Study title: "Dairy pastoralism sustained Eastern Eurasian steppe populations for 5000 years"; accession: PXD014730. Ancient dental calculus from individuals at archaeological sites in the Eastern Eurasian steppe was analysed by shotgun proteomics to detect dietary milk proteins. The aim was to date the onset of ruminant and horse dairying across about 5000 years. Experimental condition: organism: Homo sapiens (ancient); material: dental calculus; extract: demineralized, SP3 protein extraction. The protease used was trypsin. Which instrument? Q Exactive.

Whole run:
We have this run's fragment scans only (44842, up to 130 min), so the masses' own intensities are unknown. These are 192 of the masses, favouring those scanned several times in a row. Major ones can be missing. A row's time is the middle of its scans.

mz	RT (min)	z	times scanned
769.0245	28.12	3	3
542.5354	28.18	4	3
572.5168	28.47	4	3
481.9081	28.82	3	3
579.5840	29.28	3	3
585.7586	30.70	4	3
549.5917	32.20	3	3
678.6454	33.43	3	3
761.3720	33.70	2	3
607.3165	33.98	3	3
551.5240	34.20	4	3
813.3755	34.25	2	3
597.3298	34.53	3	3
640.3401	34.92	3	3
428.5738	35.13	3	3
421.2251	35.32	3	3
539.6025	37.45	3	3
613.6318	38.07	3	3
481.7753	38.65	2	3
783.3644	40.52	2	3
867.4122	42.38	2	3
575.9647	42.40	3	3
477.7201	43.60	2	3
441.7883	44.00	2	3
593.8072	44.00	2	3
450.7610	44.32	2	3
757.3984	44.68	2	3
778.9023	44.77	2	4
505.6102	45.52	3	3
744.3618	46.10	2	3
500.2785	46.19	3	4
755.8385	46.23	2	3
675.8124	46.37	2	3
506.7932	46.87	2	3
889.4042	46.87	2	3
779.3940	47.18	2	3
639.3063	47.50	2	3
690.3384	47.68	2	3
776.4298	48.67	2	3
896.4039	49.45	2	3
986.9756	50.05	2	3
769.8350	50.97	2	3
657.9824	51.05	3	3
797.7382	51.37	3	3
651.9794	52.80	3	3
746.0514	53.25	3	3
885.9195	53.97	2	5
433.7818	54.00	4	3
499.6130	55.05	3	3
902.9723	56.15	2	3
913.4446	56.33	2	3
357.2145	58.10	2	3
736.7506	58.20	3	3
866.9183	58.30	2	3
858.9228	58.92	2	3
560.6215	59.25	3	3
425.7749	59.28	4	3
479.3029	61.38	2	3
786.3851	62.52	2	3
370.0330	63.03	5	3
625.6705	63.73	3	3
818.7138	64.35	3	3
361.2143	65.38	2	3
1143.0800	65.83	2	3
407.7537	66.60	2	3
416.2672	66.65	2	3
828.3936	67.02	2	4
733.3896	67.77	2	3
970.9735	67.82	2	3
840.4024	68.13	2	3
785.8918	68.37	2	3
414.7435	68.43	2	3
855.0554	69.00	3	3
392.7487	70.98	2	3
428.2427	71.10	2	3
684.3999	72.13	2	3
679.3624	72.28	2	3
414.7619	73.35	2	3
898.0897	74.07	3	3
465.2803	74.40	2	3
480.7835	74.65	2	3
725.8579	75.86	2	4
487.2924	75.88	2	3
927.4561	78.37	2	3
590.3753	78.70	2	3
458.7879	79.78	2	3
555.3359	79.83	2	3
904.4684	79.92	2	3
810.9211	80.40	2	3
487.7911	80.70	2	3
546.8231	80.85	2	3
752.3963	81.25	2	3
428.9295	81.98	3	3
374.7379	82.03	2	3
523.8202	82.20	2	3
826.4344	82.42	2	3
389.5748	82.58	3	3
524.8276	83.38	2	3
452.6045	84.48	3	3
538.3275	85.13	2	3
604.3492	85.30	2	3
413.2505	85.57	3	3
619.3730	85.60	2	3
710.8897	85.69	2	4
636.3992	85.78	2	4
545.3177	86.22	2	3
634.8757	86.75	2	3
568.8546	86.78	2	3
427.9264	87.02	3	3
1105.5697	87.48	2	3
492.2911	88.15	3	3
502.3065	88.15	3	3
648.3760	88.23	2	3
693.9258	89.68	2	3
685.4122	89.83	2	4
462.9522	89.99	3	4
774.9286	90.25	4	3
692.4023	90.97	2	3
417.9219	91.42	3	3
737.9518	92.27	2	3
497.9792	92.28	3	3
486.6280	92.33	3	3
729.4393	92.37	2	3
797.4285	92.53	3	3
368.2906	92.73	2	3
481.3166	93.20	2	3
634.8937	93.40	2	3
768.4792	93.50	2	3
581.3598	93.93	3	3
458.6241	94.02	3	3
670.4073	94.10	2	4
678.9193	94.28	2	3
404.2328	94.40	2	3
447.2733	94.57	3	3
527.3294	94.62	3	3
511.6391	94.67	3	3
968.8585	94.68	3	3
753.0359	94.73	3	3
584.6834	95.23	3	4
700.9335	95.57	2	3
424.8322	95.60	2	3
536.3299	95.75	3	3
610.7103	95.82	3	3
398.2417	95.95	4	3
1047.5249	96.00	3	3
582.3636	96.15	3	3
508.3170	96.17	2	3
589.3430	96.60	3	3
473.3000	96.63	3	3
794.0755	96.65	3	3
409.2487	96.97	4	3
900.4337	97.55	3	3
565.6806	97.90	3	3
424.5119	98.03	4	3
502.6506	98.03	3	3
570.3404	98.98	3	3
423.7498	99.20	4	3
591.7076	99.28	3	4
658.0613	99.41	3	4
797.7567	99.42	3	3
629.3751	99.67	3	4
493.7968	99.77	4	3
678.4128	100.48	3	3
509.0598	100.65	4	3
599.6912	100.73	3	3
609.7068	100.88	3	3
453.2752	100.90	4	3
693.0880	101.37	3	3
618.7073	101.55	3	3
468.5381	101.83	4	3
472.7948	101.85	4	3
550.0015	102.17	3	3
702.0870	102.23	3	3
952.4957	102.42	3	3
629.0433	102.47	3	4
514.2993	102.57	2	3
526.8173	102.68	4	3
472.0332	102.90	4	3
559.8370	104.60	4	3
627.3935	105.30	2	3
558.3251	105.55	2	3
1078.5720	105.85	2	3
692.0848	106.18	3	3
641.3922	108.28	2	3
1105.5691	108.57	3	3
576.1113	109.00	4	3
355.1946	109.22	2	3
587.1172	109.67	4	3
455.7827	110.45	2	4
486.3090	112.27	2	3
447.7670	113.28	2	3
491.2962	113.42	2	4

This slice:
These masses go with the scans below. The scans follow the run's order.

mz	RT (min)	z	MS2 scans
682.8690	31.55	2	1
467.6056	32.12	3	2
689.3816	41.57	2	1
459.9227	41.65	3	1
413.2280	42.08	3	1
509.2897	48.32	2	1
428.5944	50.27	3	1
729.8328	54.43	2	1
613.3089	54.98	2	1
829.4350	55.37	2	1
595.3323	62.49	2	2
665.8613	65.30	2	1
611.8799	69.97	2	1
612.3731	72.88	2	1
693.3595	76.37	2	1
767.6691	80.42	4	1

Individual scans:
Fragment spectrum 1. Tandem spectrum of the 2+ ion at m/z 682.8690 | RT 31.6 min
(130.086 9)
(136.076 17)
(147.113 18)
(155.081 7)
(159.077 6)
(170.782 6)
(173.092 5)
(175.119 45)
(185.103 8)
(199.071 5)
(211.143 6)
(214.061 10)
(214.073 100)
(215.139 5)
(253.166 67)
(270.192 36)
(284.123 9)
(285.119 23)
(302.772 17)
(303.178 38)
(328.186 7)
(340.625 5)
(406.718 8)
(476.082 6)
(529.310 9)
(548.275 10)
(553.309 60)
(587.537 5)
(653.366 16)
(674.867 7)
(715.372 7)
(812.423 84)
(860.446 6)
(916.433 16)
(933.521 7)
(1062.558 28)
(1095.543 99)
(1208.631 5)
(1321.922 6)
Fragment ions: y(1) 175.119; y(3) 303.178; y(7) 715.372; y(8) 812.423; y(8)++ 406.718; y(11) 1095.543; y(11)++ 548.275; b(2) 270.192; b(5) 553.309; b(9) 933.521; b(10) 1062.558; b(2)-NH3 253.166; int(PG) 155.081; int(PGE) 284.123
Best match: IRPGEPPSVEAGR
Match probability: 0.99

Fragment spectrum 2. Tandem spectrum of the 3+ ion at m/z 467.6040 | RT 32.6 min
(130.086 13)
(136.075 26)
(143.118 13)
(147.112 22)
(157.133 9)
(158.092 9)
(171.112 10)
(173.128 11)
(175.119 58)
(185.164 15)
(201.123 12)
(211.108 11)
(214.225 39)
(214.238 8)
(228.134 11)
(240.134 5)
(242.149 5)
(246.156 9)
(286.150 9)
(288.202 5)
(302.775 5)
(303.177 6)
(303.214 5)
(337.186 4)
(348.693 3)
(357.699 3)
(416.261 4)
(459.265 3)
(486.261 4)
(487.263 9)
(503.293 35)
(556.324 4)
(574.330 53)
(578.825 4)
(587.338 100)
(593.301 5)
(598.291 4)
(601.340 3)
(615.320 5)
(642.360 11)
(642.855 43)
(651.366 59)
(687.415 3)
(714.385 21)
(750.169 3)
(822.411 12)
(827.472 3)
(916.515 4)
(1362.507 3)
Fragment ions: y(1) 175.119; y(2) 303.177; y(3) 416.261; y(4) 503.293; y(5) 574.330; y(6) 687.415; y(8) 916.515; y(10)++ 587.338; y(11)++ 651.366; b(2) 228.134; b(6) 714.385; b(6)++ 357.699; b(7) 827.472; y(1)-NH3 158.092; y(2)-NH3 286.150; y(4)-NH3 486.261; y(5)-H2O 556.324; y(10)-NH3++ 578.825; y(11)-H2O++ 642.360; y(11)-NH3++ 642.855; b(2)-NH3 211.108; b(6)-H2O++ 348.693; int(SL-CO) 173.128; int(SL) 201.123; int(QI) 242.149; int(QTRT) 487.263
Best match: VQTRTQIASLQR
Match probability: 0.99

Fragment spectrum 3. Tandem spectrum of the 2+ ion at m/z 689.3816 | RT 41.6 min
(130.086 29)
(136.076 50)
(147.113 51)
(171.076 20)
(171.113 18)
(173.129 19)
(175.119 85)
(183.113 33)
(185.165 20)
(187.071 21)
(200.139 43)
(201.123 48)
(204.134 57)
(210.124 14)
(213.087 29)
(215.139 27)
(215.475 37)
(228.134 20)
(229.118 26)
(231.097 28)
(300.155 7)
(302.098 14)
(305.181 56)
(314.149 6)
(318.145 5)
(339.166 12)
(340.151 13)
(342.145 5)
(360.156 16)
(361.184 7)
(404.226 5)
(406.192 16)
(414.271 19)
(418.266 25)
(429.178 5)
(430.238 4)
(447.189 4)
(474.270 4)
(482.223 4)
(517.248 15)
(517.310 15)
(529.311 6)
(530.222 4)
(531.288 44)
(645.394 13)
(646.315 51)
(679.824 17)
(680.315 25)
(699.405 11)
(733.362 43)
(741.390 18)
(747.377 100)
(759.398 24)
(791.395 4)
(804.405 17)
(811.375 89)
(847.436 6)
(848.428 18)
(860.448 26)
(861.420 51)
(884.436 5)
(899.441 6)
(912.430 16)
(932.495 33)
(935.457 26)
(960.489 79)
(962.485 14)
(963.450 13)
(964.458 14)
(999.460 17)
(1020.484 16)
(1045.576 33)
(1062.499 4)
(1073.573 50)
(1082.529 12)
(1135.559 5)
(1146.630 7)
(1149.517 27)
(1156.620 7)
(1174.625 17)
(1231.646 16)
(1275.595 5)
Fragment ions: y(1) 147.113; y(2) 204.134; y(3) 305.181; y(4) 418.266; y(7) 645.394; b(6) 733.362; b(7) 804.405; b(8) 861.420; b(9) 960.489; b(10) 1073.573; b(11) 1174.625; b(12) 1231.646; y(1)-NH3 130.086; b(11)-H2O 1156.620; a(9) 932.495; a(10) 1045.576; a(11) 1146.630; int(AGV) 228.134; imm(Y) 136.076
Best match: LRNAYDAGVLTGK
Match probability: 0.98

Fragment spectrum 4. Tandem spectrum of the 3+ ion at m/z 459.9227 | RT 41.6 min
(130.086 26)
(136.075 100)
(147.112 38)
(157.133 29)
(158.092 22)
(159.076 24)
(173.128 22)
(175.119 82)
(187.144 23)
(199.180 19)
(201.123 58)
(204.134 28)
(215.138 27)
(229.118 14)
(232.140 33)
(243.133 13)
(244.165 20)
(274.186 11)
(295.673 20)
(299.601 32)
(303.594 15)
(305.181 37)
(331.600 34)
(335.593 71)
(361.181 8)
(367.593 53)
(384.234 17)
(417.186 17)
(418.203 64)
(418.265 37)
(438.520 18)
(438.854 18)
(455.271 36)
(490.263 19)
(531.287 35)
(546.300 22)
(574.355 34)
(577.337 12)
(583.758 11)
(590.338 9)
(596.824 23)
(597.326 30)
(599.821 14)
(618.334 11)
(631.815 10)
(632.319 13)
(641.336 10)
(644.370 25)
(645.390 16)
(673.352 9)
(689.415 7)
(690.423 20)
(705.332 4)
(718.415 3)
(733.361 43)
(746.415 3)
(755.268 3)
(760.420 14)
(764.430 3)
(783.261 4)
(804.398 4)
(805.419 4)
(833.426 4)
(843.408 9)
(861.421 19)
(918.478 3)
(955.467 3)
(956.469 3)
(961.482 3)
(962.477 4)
The same neutral mass as scan 3, in a different charge state and at about the same time. Recurring here: that scan's b(6), b(7), b(8), y(1), y(2), y(3), y(4) and y(7).
Fragment ions: y(1) 147.112; y(2) 204.134; y(3) 305.181; y(4) 418.265; y(6) 574.355; y(7) 645.390; y(8) 760.420; b(3) 384.234; b(4) 455.271; b(5) 618.334; b(6) 733.361; b(7) 804.398; b(8) 861.421; y(1)-NH3 130.086; y(4)-NH3++ 201.123; b(8)-H2O 843.408; a(5) 590.338; a(8) 833.426; imm(Y) 136.075
Best match: LRNAYDAGVLTGK
Match probability: 0.99

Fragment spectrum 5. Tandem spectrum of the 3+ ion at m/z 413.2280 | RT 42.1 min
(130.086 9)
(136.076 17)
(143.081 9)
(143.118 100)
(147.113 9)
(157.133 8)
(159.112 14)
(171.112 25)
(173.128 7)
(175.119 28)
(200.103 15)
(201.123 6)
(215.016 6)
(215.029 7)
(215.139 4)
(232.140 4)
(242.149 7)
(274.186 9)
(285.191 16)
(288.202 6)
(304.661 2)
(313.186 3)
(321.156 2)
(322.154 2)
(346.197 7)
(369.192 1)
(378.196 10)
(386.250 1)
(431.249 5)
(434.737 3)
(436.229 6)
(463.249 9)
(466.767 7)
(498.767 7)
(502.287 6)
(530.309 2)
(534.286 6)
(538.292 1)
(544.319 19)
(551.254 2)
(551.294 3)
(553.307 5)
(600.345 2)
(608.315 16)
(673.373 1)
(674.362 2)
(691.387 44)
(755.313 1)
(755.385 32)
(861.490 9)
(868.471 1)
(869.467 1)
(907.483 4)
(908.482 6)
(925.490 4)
Fragment ions: y(1) 175.119; y(2) 322.154; y(4) 551.294; y(5) 608.315; y(5)++ 304.661; y(6) 755.385; y(6)++ 378.196; y(7) 868.471; y(7)++ 434.737; y(8) 925.490; y(8)++ 463.249; y(9)++ 498.767; y(10)++ 534.286; b(2) 171.112; b(3) 242.149; b(4) 313.186; y(3)-CH4SO 386.250; y(5)-CH4SO 544.319; y(6)-CH4SO 691.387; y(6)-CH4SO++ 346.197; y(6)-H2O++ 369.192; y(8)-CH4SO 861.490; y(8)-H2O 907.483; y(8)-CH4SO++ 431.249; y(9)-CH4SO++ 466.767; y(10)-CH4SO++ 502.287; a(2) 143.118; a(4) 285.191; int(AA) 143.081; int(AAG) 200.103
Best match: AVAAGIFGTKM[Oxidation]R
Match probability: 0.99

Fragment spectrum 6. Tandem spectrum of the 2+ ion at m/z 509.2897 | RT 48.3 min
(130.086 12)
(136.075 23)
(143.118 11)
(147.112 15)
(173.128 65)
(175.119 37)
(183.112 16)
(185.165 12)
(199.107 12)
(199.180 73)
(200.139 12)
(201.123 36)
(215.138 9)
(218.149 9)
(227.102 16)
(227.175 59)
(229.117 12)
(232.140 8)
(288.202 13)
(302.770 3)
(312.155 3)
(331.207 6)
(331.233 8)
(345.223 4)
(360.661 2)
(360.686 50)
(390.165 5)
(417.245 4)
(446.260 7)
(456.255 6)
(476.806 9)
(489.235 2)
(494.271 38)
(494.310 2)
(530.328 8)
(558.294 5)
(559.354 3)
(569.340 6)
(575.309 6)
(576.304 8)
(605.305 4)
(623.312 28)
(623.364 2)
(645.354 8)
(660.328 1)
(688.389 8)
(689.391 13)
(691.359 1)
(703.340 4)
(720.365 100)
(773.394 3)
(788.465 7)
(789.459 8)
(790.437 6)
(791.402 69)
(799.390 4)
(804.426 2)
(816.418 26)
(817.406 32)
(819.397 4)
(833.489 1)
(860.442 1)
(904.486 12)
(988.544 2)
Fragment ions: y(1) 175.119; y(2) 232.140; y(3) 331.207; y(4) 494.271; y(5) 623.312; y(6) 720.365; y(6)++ 360.686; y(7) 791.402; y(8) 904.486; b(2) 227.175; y(6)-NH3 703.340; a(2) 199.180; int(PQ[Deamidated]-CO) 199.107; int(PQ[Deamidated]) 227.102; int(PQ[Deamidated]Y) 390.165; int(PQ[Deamidated]YV) 489.235; imm(Y) 136.075
Best match: LLAPQ[Deamidated]YVGR
Match probability: 0.99

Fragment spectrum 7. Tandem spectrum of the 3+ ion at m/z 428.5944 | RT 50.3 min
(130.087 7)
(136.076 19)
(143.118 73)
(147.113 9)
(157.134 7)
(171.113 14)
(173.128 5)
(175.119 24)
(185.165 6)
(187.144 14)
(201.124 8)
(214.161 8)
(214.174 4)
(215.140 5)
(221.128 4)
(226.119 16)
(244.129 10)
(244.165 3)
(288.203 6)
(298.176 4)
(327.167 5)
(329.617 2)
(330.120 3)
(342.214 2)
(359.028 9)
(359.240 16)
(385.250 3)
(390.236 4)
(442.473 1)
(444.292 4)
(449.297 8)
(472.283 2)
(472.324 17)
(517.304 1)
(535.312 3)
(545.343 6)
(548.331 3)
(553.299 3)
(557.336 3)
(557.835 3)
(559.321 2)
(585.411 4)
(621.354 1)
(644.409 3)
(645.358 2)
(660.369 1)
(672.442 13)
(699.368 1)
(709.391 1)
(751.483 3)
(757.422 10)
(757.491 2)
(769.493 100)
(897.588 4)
Fragment ions: y(1) 175.119; y(2) 288.203; y(3) 359.240; y(4) 472.324; y(5) 585.411; y(6) 672.442; y(7) 769.493; y(7)++ 385.250; y(8) 897.588; y(8)++ 449.297; y(10)++ 557.336; b(2) 171.113; b(7) 699.368; y(3)-NH3 342.214; y(7)-H2O 751.483; y(10)-H2O++ 548.331; a(2) 143.118; a(3) 244.165; int(VT-CO) 173.128; int(VT) 201.124; int(DK) 244.129; int(PSI) 298.176; y(10)++ isotope 557.835
Best match: AVTDKPSIIALR
Match probability: 0.99

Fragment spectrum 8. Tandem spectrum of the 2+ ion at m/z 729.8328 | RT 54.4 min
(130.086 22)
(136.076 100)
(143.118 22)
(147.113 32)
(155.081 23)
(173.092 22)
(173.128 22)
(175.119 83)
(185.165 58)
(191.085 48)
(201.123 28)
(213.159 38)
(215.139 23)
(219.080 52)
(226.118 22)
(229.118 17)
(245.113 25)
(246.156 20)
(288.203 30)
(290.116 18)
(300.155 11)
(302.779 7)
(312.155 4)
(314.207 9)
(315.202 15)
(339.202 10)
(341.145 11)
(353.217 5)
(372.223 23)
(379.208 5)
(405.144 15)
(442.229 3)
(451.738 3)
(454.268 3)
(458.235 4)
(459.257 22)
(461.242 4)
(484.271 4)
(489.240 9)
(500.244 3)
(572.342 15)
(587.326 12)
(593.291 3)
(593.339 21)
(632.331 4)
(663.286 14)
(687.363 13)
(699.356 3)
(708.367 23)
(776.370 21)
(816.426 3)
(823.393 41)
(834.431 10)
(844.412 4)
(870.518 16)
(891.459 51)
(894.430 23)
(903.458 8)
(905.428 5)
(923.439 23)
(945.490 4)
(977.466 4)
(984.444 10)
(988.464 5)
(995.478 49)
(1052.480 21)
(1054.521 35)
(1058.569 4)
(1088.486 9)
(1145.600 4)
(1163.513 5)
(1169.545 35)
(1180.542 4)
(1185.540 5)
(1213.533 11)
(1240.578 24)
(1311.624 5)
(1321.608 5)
Fragment ions: y(1) 147.113; y(3) 315.202; y(4) 372.223; y(5) 459.257; y(6) 572.342; y(7) 687.363; y(8) 834.431; y(9) 891.459; y(10) 1054.521; y(11) 1169.545; y(12) 1240.578; y(13) 1311.624; b(2) 219.080; b(3) 290.116; b(4) 405.144; y(1)-NH3 130.086; y(2)-NH3 201.123; y(5)-NH3 442.229; y(8)-H2O 816.426; b(2)-CH4SO 155.081; b(3)-CH4SO 226.118; b(4)-CH4SO 341.145; a(2) 191.085; imm(Y) 136.076
Best match: M[Oxidation]AADYGFDISGPAK
Match probability: 0.99

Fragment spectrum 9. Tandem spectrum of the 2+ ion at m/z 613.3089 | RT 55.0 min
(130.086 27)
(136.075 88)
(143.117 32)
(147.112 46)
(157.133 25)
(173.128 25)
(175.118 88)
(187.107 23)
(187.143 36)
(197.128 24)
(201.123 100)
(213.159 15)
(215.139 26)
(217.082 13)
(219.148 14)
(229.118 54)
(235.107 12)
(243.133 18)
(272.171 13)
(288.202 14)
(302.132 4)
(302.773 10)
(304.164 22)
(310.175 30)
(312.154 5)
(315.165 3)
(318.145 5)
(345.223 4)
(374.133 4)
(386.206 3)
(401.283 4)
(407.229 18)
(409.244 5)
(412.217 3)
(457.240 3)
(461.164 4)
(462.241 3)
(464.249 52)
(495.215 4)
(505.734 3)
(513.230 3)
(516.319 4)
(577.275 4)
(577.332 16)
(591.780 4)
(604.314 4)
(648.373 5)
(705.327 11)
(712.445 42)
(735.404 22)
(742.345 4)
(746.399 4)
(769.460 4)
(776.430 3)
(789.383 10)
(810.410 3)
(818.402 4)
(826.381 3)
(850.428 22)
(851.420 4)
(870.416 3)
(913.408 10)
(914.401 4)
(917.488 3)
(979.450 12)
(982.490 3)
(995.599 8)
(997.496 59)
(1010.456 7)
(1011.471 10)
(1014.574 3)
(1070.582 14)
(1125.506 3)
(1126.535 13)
Fragment ions: y(1) 147.112; y(2) 310.175; y(3) 407.229; y(4) 464.249; y(5) 577.332; y(6) 648.373; y(7) 735.404; y(8) 850.428; y(9) 997.496; y(10) 1126.535; b(2) 229.118; y(1)-NH3 130.086; a(2) 201.123; int(GPY) 318.145; imm(Y) 136.075
Best match: VQ[Deamidated]FN[Deamidated]SAIGPYK
Match probability: 0.99

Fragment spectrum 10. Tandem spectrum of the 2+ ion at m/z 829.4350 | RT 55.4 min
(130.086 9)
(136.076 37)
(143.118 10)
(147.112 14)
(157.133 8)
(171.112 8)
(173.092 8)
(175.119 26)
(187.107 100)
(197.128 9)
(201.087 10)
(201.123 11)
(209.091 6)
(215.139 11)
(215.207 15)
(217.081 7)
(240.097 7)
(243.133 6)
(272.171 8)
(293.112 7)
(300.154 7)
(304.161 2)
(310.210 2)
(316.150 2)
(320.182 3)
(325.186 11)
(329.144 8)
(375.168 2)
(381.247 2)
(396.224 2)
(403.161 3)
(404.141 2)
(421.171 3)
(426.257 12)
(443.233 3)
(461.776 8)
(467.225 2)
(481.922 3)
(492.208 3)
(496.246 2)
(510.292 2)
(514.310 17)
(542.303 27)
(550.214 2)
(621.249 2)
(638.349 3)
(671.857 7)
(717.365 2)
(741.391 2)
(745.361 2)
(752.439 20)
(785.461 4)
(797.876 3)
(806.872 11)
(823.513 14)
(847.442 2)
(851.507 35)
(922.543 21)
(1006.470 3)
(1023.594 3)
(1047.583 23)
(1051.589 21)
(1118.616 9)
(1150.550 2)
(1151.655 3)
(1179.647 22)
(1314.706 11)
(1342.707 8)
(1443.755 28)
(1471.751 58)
Fragment ions: y(2) 187.107; y(3) 316.150; b(4) 443.233; b(5) 542.303; b(7) 752.439; b(8) 851.507; b(8)++ 426.257; b(9) 922.543; b(9)++ 461.776; b(10) 1051.589; b(11) 1179.647; b(12) 1342.707; b(12)++ 671.857; b(13) 1471.751; a(5) 514.310; a(8) 823.513; a(10) 1023.594; a(11) 1151.655; a(12) 1314.706; a(13) 1443.755; int(VA-CO) 143.118; int(VA) 171.112; int(AT) 173.092; int(VP) 197.128; int(AE) 201.087; int(YE) 293.112; int(VAE) 300.154; int(VPL) 310.210; int(AEQ) 329.144; int(PLVA) 381.247; int(EQY-H2O) 403.161; int(EQY) 421.171; int(AEQY) 492.208; int(PLVAE) 510.292; int(EQYE) 550.214; int(PLVAEQ) 638.349; imm(Y) 136.076
Best match: RATNVPLVAEQYEPA
Match probability: 0.99

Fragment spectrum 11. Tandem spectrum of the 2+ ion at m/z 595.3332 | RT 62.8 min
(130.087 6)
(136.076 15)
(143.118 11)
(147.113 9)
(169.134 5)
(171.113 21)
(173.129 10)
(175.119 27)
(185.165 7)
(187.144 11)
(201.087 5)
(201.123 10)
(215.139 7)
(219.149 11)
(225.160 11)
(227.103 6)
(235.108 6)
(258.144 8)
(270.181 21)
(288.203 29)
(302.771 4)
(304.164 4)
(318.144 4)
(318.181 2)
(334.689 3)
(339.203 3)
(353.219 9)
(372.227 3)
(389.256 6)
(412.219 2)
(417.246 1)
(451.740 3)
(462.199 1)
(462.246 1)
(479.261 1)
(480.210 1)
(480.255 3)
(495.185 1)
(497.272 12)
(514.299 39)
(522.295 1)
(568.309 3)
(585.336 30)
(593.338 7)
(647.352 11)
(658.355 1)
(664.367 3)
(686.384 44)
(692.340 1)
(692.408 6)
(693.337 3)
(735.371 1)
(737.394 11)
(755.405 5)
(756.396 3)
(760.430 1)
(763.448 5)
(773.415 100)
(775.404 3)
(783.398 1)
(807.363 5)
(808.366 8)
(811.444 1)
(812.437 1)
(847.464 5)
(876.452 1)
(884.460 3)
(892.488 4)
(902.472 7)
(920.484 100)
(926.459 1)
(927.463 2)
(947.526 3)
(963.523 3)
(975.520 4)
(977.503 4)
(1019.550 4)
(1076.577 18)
Fragment ions: y(1) 175.119; y(2) 288.203; y(4) 514.299; y(5) 585.336; y(6) 686.384; y(8) 920.484; y(9) 1019.550; y(10) 1076.577; b(2) 171.113; b(3) 270.181; b(4) 417.246; b(8) 773.415; y(4)-NH3 497.272; y(5)-NH3 568.309; y(6)-H2O++ 334.689; y(7)-NH3 756.396; y(8)-H2O++ 451.740; b(7)-H2O 658.355; b(8)-H2O 755.405; b(9)-H2O 884.460; a(2) 143.118; a(4) 389.256; int(PE) 227.103; int(FS) 235.108; int(GVF) 304.164
Best match: LGVFSTAPEIR
Match probability: 0.99

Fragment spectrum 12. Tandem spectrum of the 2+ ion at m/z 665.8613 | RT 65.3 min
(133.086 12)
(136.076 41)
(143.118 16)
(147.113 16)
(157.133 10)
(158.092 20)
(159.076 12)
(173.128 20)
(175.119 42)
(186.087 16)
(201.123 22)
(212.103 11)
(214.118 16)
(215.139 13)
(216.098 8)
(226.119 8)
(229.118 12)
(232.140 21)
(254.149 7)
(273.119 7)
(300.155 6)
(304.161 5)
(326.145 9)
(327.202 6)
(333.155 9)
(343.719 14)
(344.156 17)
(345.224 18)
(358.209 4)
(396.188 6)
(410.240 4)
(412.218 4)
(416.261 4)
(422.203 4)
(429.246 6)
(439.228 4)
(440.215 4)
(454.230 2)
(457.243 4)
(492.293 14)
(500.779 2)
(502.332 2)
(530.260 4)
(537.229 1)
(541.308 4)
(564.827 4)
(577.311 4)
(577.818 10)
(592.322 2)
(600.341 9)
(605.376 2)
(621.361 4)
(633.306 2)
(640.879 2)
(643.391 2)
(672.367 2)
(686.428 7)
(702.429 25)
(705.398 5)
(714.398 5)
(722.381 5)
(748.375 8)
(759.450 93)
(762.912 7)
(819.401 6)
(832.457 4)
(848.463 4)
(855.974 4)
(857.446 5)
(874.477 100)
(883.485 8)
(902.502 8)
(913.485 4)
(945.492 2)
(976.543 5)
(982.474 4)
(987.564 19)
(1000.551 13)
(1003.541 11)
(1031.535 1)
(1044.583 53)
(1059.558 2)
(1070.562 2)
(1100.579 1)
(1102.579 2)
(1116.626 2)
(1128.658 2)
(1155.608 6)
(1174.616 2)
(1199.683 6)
Fragment ions: y(1) 175.119; y(2) 232.140; y(3) 345.224; y(4) 492.293; y(5) 605.376; y(6) 702.429; y(7) 759.450; y(8) 874.477; y(9) 987.564; y(10) 1044.583; b(2) 159.076; b(4) 344.156; b(5) 457.243; y(1)-NH3 158.092; y(8)-NH3 857.446; y(11)-NH3 1155.608; y(11)-H2O++ 577.818; b(4)-H2O 326.145; b(5)-H2O 439.228; b(5)-NH3 440.215; a(5) 429.246; int(QG) 186.087; int(ID-CO) 201.123; int(SQ) 216.098; int(ID) 229.118; int(SQG) 273.119; int(PLF) 358.209
Best match: ASQGIDGPLFIGR
Match probability: 0.99

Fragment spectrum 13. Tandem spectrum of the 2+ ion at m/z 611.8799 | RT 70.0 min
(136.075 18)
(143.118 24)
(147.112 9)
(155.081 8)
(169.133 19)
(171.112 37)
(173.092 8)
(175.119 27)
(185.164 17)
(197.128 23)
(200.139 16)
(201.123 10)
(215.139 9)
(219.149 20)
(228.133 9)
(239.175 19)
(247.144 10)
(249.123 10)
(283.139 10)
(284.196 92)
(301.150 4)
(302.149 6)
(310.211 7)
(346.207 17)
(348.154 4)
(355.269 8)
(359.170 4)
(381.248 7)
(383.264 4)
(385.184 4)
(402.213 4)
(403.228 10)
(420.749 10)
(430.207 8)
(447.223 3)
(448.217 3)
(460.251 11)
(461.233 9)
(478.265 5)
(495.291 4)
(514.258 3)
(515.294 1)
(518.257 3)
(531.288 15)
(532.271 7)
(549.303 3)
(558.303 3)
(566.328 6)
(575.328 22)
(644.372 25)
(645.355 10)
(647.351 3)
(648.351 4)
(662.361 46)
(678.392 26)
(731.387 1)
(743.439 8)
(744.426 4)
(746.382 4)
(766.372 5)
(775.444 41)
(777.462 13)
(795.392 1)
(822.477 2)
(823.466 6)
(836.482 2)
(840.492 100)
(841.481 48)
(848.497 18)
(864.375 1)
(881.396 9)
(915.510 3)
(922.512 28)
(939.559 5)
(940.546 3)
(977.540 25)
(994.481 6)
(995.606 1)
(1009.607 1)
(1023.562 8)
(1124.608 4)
Fragment ions: y(1) 147.112; y(4) 346.207; y(5) 460.251; y(6) 531.288; y(7) 644.372; y(8) 743.439; y(9) 840.492; y(9)++ 420.749; y(10) 939.559; b(2) 171.112; b(3) 284.196; b(4) 383.264; y(2)-H2O 200.139; y(2)-NH3 201.123; y(6)-NH3 514.258; y(9)-NH3 823.466; a(2) 143.118; a(4) 355.269; int(LVP) 310.211; int(PVIA) 381.248; int(PVIAN) 495.291; int(PVIANA) 566.328
Best match: GLLVPVIANAGAK
Match probability: 0.99

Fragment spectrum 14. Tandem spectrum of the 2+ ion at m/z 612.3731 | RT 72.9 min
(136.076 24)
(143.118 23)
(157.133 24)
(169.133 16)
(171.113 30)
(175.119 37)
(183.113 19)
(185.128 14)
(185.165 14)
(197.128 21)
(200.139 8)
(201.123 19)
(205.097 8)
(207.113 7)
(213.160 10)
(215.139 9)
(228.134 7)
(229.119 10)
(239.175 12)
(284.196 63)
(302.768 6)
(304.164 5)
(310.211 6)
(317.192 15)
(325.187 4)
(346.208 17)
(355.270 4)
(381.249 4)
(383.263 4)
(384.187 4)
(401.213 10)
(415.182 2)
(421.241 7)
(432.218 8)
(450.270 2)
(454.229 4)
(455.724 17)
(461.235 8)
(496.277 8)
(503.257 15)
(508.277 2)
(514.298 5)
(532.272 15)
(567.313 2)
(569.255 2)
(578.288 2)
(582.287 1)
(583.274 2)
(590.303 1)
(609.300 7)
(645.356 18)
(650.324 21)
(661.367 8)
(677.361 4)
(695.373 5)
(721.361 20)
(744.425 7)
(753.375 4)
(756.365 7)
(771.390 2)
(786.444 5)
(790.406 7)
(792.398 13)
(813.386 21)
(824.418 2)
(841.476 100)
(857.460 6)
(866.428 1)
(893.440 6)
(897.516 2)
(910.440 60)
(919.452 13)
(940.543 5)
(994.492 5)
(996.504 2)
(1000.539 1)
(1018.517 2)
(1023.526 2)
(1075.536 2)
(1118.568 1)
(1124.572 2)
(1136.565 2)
Against scan 13, this peptide measures about 0.99 Da heavier. The peaks in common include that scan's b(2), b(3), b(4) and y(4). Moved by the same mass: that scan's y(5) to 461.235, y(6) to 532.272, y(7) to 645.356, y(8) to 744.425, y(9) to 841.476.
Fragment ions: y(4) 346.208; y(5) 461.235; y(6) 532.272; y(7) 645.356; y(8) 744.425; y(9) 841.476; y(9)++ 421.241; y(10) 940.543; b(2) 171.113; b(3) 284.196; b(4) 383.263; y(2)-H2O 200.139; y(2)-NH3 201.123; a(2) 143.118; a(4) 355.270; int(LVP) 310.211; int(PVIA) 381.249; int(PVIAN[Deamidated]) 496.277; int(PVIAN[Deamidated]A) 567.313
Best match: GLLVPVIAN[Deamidated]AGAK
Match probability: 0.99

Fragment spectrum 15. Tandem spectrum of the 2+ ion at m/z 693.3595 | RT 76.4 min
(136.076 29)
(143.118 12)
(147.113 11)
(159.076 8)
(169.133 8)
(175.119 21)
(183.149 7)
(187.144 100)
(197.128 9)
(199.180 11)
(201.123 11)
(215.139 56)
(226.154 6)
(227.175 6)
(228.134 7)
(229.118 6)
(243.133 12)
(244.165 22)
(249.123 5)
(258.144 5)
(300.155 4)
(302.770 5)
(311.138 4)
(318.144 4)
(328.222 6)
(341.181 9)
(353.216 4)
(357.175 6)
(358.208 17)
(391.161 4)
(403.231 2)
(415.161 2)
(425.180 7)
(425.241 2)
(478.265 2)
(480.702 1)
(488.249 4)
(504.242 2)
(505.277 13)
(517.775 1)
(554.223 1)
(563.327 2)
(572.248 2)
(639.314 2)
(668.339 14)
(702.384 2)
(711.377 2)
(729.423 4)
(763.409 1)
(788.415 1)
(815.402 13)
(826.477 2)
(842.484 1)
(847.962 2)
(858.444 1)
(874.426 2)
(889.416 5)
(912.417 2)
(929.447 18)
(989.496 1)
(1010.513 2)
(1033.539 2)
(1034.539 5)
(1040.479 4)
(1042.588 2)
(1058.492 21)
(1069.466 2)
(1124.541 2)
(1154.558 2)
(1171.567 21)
Fragment ions: y(1) 147.113; y(2) 244.165; y(3) 358.208; y(4) 505.277; y(5) 668.339; y(6) 815.402; y(7) 929.447; y(8) 1058.492; y(9) 1171.567; b(2) 215.139; b(3) 328.222; y(2)-H2O 226.154; y(3)-NH3 341.181; y(4)-NH3 488.249; y(7)-NH3 912.417; y(8)-H2O 1040.479; y(9)-NH3 1154.558; b(2)-H2O 197.128; b(9)-H2O 1124.541; a(2) 187.144; int(LI-CO) 199.180; int(LI) 227.175; int(IE) 243.133; int(FY) 311.138; int(IEN) 357.175; int(ENF) 391.161; int(NFY) 425.180; int(IENF) 504.242; int(ENFY) 554.223; int(NFYF) 572.248; imm(Y) 136.076
Best match: TLIENFYFNPK
Match probability: 0.99

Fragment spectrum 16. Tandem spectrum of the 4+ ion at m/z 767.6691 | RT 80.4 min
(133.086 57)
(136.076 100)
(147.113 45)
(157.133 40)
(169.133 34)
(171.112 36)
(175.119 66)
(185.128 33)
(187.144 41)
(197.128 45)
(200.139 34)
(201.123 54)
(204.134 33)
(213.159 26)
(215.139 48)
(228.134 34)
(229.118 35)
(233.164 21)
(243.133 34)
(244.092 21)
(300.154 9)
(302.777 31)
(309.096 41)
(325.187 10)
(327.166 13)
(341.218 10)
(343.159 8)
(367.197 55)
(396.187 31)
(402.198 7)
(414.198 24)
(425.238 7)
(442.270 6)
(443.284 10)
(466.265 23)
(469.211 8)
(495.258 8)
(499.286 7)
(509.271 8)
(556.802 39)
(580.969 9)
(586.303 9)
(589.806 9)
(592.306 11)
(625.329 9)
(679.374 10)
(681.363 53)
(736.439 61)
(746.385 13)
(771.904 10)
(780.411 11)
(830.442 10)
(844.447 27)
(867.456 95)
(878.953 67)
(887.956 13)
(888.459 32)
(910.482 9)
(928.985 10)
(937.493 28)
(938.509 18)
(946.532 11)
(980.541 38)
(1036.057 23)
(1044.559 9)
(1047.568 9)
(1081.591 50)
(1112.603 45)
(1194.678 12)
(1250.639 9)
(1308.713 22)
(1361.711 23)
Fragment ions: y(1) 147.113; y(2) 204.134; y(3) 367.197; y(4) 466.265; y(6) 679.374; y(8) 867.456; y(9) 980.541; y(10) 1081.591; y(11) 1194.678; b(4) 499.286; b(11) 1361.711; b(11)++ 681.363; b(13)++ 780.411; b(14)++ 844.447; b(15)++ 887.956; b(15)+++ 592.306; b(16)++ 937.493; b(16)+++ 625.329; b(18)++ 1044.559; b(7)-H2O 888.459; b(13)-NH3++ 771.904; b(15)-H2O++ 878.953; b(16)-NH3++ 928.985; int(AI-CO) 157.133; int(AI) 185.128; int(LT-CO) 187.144; int(LT-H2O) 197.128; int(VL) 213.159; int(LT) 215.139; int(DAI) 300.154; int(PTQ) 327.166; int(TSNV) 402.198; int(PTQS) 414.198; imm(Y) 136.076
Best match: IKEQPFYRDAIPTQSVLTITSNVVYGK
Match probability: 0.98

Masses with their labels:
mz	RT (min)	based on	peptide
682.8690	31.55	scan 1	IRPGEPPSVEAGR
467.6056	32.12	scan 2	VQTRTQIASLQR
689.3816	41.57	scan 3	LRNAYDAGVLTGK
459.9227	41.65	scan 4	LRNAYDAGVLTGK
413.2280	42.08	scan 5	AVAAGIFGTKM[Oxidation]R
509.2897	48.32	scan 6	LLAPQ[Deamidated]YVGR
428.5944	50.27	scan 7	AVTDKPSIIALR
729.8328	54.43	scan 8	M[Oxidation]AADYGFDISGPAK
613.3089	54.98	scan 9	VQ[Deamidated]FN[Deamidated]SAIGPYK
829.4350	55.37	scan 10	RATNVPLVAEQYEPA
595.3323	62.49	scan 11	LGVFSTAPEIR
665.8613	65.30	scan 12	ASQGIDGPLFIGR
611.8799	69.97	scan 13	GLLVPVIANAGAK
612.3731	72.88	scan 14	GLLVPVIAN[Deamidated]AGAK
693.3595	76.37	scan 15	TLIENFYFNPK
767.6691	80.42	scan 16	IKEQPFYRDAIPTQSVLTITSNVVYGK